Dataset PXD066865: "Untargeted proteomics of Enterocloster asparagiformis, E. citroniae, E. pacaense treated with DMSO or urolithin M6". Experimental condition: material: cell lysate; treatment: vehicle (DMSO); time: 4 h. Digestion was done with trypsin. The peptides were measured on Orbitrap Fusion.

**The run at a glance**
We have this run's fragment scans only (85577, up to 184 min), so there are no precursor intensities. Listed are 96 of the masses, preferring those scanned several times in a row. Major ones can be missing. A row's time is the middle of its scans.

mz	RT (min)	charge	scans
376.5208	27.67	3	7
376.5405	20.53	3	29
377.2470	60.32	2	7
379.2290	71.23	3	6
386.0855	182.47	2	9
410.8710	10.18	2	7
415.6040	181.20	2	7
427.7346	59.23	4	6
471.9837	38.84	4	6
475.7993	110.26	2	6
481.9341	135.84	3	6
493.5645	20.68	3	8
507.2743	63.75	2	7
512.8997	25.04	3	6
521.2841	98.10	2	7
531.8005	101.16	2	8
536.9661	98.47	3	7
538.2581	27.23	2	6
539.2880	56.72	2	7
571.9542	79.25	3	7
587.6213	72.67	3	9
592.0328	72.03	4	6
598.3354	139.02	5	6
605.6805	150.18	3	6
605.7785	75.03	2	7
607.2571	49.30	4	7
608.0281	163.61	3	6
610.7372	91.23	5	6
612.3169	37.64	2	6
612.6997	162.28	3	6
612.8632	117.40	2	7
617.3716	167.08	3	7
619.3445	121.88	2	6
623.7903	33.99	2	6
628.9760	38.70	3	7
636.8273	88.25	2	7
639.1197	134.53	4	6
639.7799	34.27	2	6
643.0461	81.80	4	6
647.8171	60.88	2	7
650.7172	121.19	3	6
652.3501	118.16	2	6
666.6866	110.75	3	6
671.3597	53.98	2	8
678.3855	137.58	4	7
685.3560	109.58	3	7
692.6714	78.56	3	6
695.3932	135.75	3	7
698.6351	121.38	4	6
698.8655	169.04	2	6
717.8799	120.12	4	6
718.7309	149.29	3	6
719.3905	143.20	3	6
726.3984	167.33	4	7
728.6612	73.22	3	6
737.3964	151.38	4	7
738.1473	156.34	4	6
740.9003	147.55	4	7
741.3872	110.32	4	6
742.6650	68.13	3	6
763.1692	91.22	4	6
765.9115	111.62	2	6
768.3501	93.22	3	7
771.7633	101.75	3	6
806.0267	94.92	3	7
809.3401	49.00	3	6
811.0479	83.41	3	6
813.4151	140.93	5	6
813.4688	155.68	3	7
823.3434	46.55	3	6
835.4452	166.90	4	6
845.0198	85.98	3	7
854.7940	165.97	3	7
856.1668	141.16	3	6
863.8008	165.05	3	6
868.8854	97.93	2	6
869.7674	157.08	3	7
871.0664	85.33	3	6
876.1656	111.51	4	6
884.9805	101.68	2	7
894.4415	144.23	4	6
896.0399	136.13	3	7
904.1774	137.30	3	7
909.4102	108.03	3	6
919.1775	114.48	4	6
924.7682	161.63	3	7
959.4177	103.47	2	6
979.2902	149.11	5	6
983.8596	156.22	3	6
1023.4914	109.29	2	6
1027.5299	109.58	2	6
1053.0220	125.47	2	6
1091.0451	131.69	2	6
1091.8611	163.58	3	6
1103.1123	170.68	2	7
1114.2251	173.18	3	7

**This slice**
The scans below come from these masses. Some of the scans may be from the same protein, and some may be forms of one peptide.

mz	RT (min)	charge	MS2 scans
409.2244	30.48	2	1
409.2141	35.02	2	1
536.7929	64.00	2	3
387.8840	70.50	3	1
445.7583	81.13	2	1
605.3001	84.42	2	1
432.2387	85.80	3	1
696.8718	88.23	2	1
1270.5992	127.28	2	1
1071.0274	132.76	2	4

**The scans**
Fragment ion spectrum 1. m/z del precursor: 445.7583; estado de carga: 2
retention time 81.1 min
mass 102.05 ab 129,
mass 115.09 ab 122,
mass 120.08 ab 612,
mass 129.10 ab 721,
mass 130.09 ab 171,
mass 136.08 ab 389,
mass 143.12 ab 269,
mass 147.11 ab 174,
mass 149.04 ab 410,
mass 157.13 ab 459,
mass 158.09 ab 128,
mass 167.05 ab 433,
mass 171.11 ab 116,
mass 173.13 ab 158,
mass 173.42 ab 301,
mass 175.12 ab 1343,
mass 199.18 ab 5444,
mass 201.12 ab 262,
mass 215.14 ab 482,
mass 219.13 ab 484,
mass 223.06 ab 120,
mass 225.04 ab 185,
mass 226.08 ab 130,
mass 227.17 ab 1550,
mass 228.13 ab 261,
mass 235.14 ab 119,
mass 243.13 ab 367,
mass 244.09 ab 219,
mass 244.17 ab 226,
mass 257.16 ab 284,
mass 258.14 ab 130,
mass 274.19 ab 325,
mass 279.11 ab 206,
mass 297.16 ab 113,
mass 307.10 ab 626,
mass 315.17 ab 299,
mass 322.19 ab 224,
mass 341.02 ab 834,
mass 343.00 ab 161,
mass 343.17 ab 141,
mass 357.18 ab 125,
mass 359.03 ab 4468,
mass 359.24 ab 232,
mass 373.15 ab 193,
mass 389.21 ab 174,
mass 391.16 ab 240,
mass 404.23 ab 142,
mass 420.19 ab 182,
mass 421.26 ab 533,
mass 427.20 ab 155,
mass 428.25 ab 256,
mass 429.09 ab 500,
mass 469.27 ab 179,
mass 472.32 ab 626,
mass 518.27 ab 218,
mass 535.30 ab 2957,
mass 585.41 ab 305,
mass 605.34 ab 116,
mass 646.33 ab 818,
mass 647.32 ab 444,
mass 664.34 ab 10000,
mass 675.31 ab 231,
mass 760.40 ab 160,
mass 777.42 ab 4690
Suggested sequence: ILENFVR
Estimated probability: 99%
Source protein: Pyrophosphate--fructose 6-phosphate 1-phosphotransferase (pfp, C0D566, [Clostridium] asparagiforme)
Marked peaks: y5 = 664.34, a2 = 199.18, y6 = 777.42, y4 = 535.30, b2 = 227.17, y1 = 175.12, y5-18 = 646.33, immonium F = 120.08, y3 = 421.26, int. LE-28 = 215.14, y5-17 = 647.32, int. LE = 243.13, y2 = 274.19, y2-17 = 257.16, int. ENF = 391.16, int. EN = 244.09, y4-17 = 518.27, int. ENF-18 = 373.15, y6^2+ = 389.21, y6-17 = 760.40, y3-17 = 404.23, int. EN-18 = 226.08, immonium E = 102.05, y1-17 = 158.09, int. LEN = 357.18

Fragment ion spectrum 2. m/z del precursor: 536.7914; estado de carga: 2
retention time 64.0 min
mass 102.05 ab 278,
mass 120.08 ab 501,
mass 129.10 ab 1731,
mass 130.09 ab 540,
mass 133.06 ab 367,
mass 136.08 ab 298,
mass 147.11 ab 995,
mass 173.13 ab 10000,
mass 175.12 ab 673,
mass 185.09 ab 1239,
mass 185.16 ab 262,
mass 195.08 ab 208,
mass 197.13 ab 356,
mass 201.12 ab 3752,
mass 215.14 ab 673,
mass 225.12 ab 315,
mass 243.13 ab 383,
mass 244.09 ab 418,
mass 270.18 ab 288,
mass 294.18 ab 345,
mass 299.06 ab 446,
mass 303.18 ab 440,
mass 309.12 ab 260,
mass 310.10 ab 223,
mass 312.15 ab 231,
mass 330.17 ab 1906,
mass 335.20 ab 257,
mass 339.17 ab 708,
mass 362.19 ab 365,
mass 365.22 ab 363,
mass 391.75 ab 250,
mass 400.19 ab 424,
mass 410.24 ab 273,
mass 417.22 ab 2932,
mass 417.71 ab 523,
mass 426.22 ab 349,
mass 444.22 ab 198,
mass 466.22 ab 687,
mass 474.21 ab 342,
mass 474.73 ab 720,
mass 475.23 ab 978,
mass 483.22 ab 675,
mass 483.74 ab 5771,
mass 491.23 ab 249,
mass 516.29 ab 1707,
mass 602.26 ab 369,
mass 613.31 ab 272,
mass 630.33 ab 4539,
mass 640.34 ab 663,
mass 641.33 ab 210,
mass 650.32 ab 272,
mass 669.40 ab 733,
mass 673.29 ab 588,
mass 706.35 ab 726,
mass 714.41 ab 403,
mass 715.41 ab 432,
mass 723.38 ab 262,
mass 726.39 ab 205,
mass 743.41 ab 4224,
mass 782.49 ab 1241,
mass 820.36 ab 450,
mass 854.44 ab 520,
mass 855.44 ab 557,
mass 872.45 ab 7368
Suggested sequence: SIELNVNQR
Estimated probability: 99%
Source protein: Pyrophosphate--fructose 6-phosphate 1-phosphotransferase (pfp, C0D566, [Clostridium] asparagiforme)
Marked peaks: a2 = 173.13, y7 = 872.45, y5 = 630.33, y6 = 743.41, b2 = 201.12, y3 = 417.22, b3 = 330.17, y4 = 516.29, y1 = 175.12, int. IE-28 = 215.14, y7-17 = 855.44, y7-18 = 854.44, y2 = 303.18, y3-17 = 400.19, int. IE = 243.13, int. IE-18 = 225.12, immonium E = 102.05, y5-17 = 613.31, b3-18 = 312.15, y6-17 = 726.39

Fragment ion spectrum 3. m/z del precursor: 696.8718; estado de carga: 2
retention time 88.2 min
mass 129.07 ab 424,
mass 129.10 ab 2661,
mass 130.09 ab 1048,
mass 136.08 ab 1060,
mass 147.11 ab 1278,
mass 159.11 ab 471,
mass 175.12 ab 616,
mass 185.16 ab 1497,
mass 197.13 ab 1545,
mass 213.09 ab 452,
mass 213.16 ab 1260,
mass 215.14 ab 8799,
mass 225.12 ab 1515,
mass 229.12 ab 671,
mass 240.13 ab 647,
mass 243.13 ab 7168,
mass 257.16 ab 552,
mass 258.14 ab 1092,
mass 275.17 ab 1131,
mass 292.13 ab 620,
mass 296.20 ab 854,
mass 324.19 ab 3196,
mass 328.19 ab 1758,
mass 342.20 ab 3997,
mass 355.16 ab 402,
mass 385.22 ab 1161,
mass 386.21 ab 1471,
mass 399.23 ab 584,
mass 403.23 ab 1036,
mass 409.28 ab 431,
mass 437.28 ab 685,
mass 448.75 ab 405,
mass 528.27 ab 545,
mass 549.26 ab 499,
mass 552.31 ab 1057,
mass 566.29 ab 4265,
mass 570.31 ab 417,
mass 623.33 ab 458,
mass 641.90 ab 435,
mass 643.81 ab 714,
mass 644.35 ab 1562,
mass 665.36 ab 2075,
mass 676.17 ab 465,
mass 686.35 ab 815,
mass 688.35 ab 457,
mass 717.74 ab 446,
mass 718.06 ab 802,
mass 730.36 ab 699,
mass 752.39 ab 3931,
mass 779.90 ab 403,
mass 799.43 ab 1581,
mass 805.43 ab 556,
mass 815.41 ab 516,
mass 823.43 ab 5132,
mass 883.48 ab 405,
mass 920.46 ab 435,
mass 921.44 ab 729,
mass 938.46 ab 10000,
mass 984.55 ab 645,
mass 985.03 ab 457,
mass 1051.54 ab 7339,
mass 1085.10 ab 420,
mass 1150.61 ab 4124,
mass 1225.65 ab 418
Suggested sequence: EIVLDASVYQQK
Estimated probability: 99%
Source protein: Pyrophosphate--fructose 6-phosphate 1-phosphotransferase (pfp, C0D566, [Clostridium] asparagiforme)
Marked peaks: y8 = 938.46, a2 = 215.14, y9 = 1051.54, b2 = 243.13, y7 = 823.43, y4 = 566.29, y10 = 1150.61, b3 = 342.20, y6 = 752.39, b3-18 = 324.19, y1-18 = 129.10, y5 = 665.36, int. VLD = 328.19, b2-18 = 225.12, int. IV-28 = 185.16, y1 = 147.11, int. IV = 213.16, y3-18 = 385.22, y2 = 275.17, y2-17 = 258.14, immonium Y = 136.08, b5-18 = 552.31, y1-17 = 130.09, y3 = 403.23, b4-18 = 437.28, int. LD = 229.12, int. YQ = 292.13, int. VLDA = 399.23, y2-18 = 257.16, y4-17 = 549.26, b6-18 = 623.33, b5 = 570.31

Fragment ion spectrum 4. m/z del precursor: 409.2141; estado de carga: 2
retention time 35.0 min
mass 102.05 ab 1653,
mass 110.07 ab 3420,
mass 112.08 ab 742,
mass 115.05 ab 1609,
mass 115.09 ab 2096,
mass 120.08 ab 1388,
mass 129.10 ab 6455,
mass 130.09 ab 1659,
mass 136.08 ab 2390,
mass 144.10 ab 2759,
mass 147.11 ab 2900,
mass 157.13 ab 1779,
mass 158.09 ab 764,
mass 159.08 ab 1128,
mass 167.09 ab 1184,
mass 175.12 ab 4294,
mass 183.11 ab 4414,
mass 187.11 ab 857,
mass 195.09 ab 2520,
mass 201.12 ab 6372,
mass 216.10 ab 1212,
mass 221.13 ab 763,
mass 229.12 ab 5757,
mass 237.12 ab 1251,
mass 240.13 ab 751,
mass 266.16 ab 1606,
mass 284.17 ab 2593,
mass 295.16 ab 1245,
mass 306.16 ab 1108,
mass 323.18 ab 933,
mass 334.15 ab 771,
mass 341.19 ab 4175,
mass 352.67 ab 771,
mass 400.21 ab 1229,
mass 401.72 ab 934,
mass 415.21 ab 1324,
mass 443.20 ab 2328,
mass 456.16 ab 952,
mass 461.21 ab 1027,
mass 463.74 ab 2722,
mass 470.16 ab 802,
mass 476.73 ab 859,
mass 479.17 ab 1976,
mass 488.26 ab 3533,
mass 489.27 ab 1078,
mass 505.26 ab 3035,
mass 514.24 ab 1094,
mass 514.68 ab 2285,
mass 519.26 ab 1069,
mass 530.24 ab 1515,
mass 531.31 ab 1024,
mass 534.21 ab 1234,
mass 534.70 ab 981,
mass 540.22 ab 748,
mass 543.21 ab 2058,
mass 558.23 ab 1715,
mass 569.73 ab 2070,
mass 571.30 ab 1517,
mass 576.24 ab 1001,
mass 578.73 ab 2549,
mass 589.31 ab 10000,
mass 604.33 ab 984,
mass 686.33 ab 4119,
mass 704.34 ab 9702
Suggested sequence: LDTFGHK
Estimated probability: 98%
Source protein: Pyrophosphate--fructose 6-phosphate 1-phosphotransferase (pfp, C0D566, [Clostridium] asparagiforme)
Marked peaks: y5 = 589.31, y6 = 704.34, y1-18 = 129.10, a2 = 201.12, b2 = 229.12, y3 = 341.19, y6-18 = 686.33, y4 = 488.26, immonium H = 110.07, y1 = 147.11, y2 = 284.17, int. GH = 195.09, int. TFGH = 443.20, y1-17 = 130.09, y2-18 = 266.16, y5-18 = 571.30, immonium F = 120.08, y5^2+ = 295.16, precursor-18^2+ = 400.21, int. GH-28 = 167.09, y3-18 = 323.18, y6^2+ = 352.67

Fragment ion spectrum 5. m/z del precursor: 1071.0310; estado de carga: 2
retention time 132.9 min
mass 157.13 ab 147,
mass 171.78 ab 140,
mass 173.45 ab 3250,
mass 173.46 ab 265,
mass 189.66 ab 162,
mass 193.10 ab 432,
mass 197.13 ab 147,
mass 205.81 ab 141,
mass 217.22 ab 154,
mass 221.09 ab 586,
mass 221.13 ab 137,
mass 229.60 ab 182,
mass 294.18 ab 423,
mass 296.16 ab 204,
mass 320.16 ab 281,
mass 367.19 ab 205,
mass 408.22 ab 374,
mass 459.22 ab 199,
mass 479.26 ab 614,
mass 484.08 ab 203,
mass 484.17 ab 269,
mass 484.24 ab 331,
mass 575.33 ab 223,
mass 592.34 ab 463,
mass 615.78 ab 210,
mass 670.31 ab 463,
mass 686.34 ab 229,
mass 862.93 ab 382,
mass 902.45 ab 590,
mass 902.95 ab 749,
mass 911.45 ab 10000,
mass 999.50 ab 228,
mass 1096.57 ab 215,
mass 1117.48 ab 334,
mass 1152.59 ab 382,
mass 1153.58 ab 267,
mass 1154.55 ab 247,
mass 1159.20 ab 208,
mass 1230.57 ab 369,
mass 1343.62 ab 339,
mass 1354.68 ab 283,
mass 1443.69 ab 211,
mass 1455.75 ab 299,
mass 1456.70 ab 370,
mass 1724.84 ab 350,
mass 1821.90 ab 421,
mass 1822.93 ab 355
Suggested sequence: GYVPPTATSDGFNEIIANFK
Estimated probability: 99%
Source protein: ABC transporter, solute-binding protein (CLOSTASPAR_06594, C0DBD9, [Clostridium] asparagiforme)
Marked peaks: y17^2+ = 911.45, y17-17^2+ = 902.95, y4 = 479.26, y17-18^2+ = 902.45, b2 = 221.09, y5 = 592.34, a2 = 193.10, y2 = 294.18, y17 = 1821.90, y16^2+ = 862.93, y10 = 1152.59, y3 = 408.22, y16 = 1724.84, b3 = 320.16, b7 = 686.34, int. PPTA = 367.19, int. PPT = 296.16, int. VP = 197.13

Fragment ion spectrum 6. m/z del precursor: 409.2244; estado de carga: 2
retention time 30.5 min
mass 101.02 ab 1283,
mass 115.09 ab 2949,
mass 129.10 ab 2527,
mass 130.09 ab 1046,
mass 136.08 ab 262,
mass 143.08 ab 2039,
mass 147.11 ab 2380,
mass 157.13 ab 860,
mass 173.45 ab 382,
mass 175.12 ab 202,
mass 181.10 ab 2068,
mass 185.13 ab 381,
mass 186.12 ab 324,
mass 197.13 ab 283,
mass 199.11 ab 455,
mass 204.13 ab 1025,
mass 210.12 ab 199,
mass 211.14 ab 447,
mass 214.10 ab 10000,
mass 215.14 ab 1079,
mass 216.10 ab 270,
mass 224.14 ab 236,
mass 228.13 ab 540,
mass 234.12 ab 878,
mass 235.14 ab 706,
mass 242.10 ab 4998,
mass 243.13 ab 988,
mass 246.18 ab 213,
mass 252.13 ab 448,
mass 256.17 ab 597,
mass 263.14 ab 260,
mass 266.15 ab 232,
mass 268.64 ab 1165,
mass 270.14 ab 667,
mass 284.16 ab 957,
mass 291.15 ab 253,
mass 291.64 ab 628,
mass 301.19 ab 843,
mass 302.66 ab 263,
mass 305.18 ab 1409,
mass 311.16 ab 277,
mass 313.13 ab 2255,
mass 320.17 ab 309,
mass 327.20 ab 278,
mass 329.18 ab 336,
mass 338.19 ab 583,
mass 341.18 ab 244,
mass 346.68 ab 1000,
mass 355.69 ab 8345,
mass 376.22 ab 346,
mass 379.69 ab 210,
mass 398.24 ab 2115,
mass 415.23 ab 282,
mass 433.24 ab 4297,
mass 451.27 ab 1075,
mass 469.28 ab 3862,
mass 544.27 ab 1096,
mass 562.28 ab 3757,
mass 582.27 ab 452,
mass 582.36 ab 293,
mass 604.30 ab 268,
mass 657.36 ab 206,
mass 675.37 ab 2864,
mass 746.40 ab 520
Suggested sequence: AALEGATGK
Estimated probability: 99%
Source protein: Pyrophosphate--fructose 6-phosphate 1-phosphotransferase (pfp, C0D566, [Clostridium] asparagiforme)
Marked peaks: y5 = 433.24, y6 = 562.28, a2 = 115.09, y7 = 675.37, y1-18 = 129.10, y1 = 147.11, b2 = 143.08, y3 = 305.18, y6-18 = 544.27, y1-17 = 130.09, y2 = 204.13, b3 = 256.17, y7^2+ = 338.19, y8 = 746.40, y4 = 376.22, y7-18^2+ = 329.18, y2-18 = 186.12, y5-18 = 415.23, y7-18 = 657.36

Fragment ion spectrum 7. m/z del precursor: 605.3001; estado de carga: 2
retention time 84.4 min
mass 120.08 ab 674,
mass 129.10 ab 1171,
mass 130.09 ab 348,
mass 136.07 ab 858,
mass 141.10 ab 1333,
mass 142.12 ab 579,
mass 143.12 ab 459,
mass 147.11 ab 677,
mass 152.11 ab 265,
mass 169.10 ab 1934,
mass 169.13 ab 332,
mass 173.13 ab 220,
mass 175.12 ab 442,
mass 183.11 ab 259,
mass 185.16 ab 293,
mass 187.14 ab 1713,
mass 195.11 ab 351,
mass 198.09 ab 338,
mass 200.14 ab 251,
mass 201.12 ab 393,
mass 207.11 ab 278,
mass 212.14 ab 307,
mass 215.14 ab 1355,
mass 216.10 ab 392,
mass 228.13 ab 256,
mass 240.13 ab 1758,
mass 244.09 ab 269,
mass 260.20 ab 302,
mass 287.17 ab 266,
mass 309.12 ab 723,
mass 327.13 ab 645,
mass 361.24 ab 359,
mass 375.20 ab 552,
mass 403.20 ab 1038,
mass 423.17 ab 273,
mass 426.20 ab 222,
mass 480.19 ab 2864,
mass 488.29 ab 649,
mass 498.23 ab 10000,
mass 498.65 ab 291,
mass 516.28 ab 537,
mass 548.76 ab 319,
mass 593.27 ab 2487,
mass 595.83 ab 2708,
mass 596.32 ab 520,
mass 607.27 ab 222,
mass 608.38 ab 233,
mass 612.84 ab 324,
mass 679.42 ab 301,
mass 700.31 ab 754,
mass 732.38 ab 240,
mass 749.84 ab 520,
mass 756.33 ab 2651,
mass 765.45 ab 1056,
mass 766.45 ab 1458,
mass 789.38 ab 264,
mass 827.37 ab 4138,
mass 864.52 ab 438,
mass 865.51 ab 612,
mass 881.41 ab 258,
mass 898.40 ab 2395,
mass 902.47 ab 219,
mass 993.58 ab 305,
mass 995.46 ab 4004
Suggested sequence: LTPAAYLGSC[+58.0055]R
Estimated probability: 90%
Source protein: Pyrophosphate--fructose 6-phosphate 1-phosphotransferase (pfp, C0D566, [Clostridium] asparagiforme)
Marked peaks: y9^2+ = 498.23, y7 = 827.37, y9 = 995.46, y4 = 480.19, y6 = 756.33, y5 = 593.27, y8 = 898.40, int. PA = 169.10, int. PAA = 240.13, a2 = 187.14, b2 = 215.14, int. PA-28 = 141.10, int. PAAY = 403.20, immonium Y = 136.07, int. PAAYL = 516.28, y1 = 175.12, y10^2+ = 548.76, y3 = 423.17

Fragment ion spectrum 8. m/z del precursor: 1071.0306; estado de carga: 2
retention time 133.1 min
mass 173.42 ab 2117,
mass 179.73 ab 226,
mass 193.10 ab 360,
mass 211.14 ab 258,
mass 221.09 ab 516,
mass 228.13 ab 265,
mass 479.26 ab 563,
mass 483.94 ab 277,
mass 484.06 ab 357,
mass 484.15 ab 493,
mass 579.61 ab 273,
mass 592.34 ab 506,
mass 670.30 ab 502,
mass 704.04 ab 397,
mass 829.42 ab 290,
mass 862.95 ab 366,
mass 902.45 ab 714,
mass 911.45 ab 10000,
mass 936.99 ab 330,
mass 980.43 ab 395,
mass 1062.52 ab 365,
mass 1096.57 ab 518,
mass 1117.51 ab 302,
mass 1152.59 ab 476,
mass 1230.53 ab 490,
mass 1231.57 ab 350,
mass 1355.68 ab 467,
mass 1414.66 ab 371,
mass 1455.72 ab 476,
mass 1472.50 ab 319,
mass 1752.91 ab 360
The same precursor as scan 5 and at about the same time. The peaks in common include that scan's b2, y4, y5, y10 and y17^2+.
Suggested sequence: GYVPPTATSDGFNEIIANFK
Estimated probability: 90%
Source protein: ABC transporter, solute-binding protein (CLOSTASPAR_06594, C0DBD9, [Clostridium] asparagiforme)
Marked peaks: y17^2+ = 911.45, y17-18^2+ = 902.45, y4 = 479.26, b2 = 221.09, y5 = 592.34, y10 = 1152.59, y13 = 1455.72, precursor-17^2+ = 1062.52, a2 = 193.10

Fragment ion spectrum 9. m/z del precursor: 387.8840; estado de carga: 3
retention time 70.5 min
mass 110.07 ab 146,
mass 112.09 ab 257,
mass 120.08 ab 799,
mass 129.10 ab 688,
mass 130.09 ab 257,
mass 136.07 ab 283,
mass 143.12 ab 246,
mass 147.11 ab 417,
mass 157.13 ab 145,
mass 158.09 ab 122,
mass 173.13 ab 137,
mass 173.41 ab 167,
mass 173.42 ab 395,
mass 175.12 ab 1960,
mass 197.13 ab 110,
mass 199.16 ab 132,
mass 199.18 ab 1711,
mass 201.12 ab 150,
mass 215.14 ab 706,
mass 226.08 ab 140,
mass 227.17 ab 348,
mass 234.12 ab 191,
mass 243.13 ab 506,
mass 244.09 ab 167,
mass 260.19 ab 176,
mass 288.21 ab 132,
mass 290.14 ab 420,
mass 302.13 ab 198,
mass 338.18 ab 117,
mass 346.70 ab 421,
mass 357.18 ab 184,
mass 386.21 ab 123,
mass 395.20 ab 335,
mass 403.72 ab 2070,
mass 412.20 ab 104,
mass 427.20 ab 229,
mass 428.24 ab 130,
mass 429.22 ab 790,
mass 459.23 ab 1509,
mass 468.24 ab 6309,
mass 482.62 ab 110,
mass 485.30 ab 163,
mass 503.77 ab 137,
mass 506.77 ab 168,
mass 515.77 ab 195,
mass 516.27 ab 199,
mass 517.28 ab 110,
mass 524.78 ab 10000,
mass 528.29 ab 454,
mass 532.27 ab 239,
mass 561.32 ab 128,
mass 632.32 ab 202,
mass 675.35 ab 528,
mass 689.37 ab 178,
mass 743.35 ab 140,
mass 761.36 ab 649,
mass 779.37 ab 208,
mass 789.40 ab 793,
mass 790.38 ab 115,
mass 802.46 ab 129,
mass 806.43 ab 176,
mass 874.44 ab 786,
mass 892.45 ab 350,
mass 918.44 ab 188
Against scan 1, this peptide measures about 271.13 Da heavier. The peaks in common include that scan's b2 and y1. Moved by the same mass, divided by the ion's charge: that scan's y4 to 806.43 (y6 here), y6^2+ to 524.78 (y8^2+ here).
Suggested sequence: ILENFVRDR
Estimated probability: 99%
Source protein: Pyrophosphate--fructose 6-phosphate 1-phosphotransferase (pfp, C0D566, [Clostridium] asparagiforme)
Marked peaks: y8^2+ = 524.78, y7^2+ = 468.24, y6^2+ = 403.72, y1 = 175.12, a2 = 199.18, y7-18^2+ = 459.23, immonium F = 120.08, y6-17 = 789.40, y3-17 = 429.22, int. LE-28 = 215.14, y5-17 = 675.35, int. LE = 243.13, y4-17 = 528.29, y5^2+ = 346.70, y2 = 290.14, b2 = 227.17, y6-17^2+ = 395.20, immonium R-17 = 112.09, y8-17^2+ = 516.27, y8-18^2+ = 515.77, y7-17 = 918.44, int. LEN = 357.18, y6 = 806.43, int. EN = 244.09, int. EN-18 = 226.08, y1-17 = 158.09

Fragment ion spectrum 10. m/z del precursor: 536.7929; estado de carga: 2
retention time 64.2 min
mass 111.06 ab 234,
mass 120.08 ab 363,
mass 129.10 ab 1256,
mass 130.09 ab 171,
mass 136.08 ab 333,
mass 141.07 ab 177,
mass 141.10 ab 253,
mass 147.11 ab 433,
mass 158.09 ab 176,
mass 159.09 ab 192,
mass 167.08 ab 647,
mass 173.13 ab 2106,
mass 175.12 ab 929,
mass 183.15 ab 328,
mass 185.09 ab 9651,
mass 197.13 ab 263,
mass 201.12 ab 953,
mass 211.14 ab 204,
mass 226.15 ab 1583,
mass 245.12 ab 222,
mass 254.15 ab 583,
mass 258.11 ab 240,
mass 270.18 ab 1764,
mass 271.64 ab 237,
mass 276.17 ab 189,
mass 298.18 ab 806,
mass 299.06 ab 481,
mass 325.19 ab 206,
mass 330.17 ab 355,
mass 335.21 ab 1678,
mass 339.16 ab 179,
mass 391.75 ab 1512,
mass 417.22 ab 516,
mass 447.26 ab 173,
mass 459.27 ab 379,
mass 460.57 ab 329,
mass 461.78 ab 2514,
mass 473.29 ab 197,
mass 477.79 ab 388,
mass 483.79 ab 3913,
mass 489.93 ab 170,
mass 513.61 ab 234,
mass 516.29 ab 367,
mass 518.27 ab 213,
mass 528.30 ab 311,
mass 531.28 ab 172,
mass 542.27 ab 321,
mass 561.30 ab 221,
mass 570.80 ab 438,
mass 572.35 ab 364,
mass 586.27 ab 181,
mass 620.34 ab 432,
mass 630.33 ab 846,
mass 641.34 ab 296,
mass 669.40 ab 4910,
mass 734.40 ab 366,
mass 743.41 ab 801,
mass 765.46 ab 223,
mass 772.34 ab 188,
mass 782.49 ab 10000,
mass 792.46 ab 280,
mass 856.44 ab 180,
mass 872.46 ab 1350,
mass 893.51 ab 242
The same precursor as scan 2 and at about the same time. Shared peaks include that scan's b2, b3, y1, y3, y4, y5, y6 and y7.
Suggested sequence: SIELNVNQR
Estimated probability: 90%
Source protein: Pyrophosphate--fructose 6-phosphate 1-phosphotransferase (pfp, C0D566, [Clostridium] asparagiforme)
Marked peaks: a2 = 173.13, y7 = 872.46, b2 = 201.12, y1 = 175.12, y5 = 630.33, y6 = 743.41, y3 = 417.22, y4 = 516.29, b3 = 330.17, y1-17 = 158.09

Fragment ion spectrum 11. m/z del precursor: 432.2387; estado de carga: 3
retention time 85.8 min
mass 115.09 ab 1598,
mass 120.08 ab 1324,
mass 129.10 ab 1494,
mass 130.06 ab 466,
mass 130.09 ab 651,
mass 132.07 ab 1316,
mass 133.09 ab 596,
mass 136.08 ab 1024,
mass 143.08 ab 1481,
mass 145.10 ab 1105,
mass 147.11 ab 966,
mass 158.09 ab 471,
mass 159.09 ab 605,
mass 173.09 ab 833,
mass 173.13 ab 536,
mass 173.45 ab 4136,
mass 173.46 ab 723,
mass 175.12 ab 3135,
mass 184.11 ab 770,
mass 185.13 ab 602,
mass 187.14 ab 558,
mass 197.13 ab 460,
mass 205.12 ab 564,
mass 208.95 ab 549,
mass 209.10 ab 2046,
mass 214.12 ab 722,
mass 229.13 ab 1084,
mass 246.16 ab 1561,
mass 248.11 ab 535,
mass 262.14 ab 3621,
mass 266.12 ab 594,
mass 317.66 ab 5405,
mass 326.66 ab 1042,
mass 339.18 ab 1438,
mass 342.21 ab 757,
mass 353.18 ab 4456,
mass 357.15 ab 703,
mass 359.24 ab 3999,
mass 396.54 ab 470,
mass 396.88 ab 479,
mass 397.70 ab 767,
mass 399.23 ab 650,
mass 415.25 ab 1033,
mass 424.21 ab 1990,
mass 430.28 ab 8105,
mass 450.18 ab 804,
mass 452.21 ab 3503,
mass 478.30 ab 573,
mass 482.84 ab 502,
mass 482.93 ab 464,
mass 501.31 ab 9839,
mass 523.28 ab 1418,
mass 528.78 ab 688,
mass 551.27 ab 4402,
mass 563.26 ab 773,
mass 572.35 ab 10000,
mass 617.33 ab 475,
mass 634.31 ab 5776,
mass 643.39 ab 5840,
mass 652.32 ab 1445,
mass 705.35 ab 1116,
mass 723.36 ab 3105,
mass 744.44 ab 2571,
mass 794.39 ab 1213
Suggested sequence: HAGWVTAAAALAR
Estimated probability: 99%
Source protein: Pyrophosphate--fructose 6-phosphate 1-phosphotransferase (pfp, C0D566, [Clostridium] asparagiforme)
Marked peaks: y6 = 572.35, y5 = 501.31, y4 = 430.28, y7 = 643.39, b6-18 = 634.31, b6-18^2+ = 317.66, b7-18^2+ = 353.18, b5 = 551.27, y3 = 359.24, b4 = 452.21, y1 = 175.12, b7 = 723.36, y8 = 744.44, b2 = 209.10, b9-18^2+ = 424.21, int. AA-28 = 115.09, y2 = 246.16, int. AA = 143.08, b6 = 652.32, a5 = 523.28, b8 = 794.39, b7-18 = 705.35, int. TA-28 = 145.10, y2-17 = 229.13, b6^2+ = 326.66, int. TA = 173.09, b8^2+ = 397.70, y3-17 = 342.21, int. AAA = 214.12, immonium W = 159.09, int. AL = 185.13, b3 = 266.12, b3-18 = 248.11, y1-17 = 158.09

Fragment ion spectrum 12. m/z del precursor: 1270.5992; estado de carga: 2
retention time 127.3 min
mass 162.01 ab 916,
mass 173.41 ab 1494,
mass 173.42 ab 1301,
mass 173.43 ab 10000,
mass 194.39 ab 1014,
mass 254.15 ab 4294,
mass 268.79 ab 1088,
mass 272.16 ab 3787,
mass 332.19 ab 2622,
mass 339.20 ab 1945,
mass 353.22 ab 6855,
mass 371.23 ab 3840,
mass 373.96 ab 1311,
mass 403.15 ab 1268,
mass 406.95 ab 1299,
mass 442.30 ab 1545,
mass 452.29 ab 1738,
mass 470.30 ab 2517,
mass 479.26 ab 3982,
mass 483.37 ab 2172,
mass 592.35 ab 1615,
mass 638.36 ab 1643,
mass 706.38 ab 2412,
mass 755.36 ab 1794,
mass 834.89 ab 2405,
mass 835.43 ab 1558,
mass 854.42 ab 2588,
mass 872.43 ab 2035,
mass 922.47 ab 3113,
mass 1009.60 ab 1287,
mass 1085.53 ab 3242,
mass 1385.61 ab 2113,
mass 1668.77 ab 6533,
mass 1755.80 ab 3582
Suggested sequence: GITVVGEESPWDGGAYSENLFNAK
Estimated probability: 99%
Source protein: ABC transporter, solute-binding protein (CLOSTASPAR_06594, C0DBD9, [Clostridium] asparagiforme)
Marked peaks: b4-18 = 353.22, y15 = 1668.77, b3-18 = 254.15, y4 = 479.26, b4 = 371.23, b3 = 272.16, y16 = 1755.80, y9 = 1085.53, y8 = 922.47, y3 = 332.19, b9-18 = 854.42, b5 = 470.30, y6 = 706.38, y15^2+ = 834.89, y13 = 1385.61, b9 = 872.43, b5-18 = 452.29, b7-18 = 638.36, y5 = 592.35, y7 = 835.43, a5 = 442.30, int. GEES = 403.15

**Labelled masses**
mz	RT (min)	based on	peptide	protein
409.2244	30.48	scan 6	AALEGATGK	pfp
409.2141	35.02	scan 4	LDTFGHK	pfp
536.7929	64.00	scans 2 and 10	SIELNVNQR	pfp
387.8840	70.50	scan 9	ILENFVRDR	pfp
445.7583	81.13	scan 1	ILENFVR	pfp
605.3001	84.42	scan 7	LTPAAYLGSC[+58.0055]R	pfp
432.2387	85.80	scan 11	HAGWVTAAAALAR	pfp
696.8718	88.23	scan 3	EIVLDASVYQQK	pfp
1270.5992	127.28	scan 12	GITVVGEESPWDGGAYSENLFNAK	ABC transporter, solute-binding protein (C0DBD9)
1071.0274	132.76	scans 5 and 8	GYVPPTATSDGFNEIIANFK	ABC transporter, solute-binding protein (C0DBD9)

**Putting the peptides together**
- Scans 1, 2, 3, 4, 6, 7, 9, 10 and 11: 8 peptides of Pyrophosphate--fructose 6-phosphate 1-phosphotransferase (pfp, C0D566, [Clostridium] asparagiforme). These scans cover residues 70-80, 168-179, 190-202, 263-269, 277-285, 292-300 and 324-332 of its 407 residues.
- Scans 5, 8 and 12: 2 peptides of ABC transporter, solute-binding protein (CLOSTASPAR_06594, C0DBD9, [Clostridium] asparagiforme). These scans cover residues 97-120 and 278-297 of its 449 residues.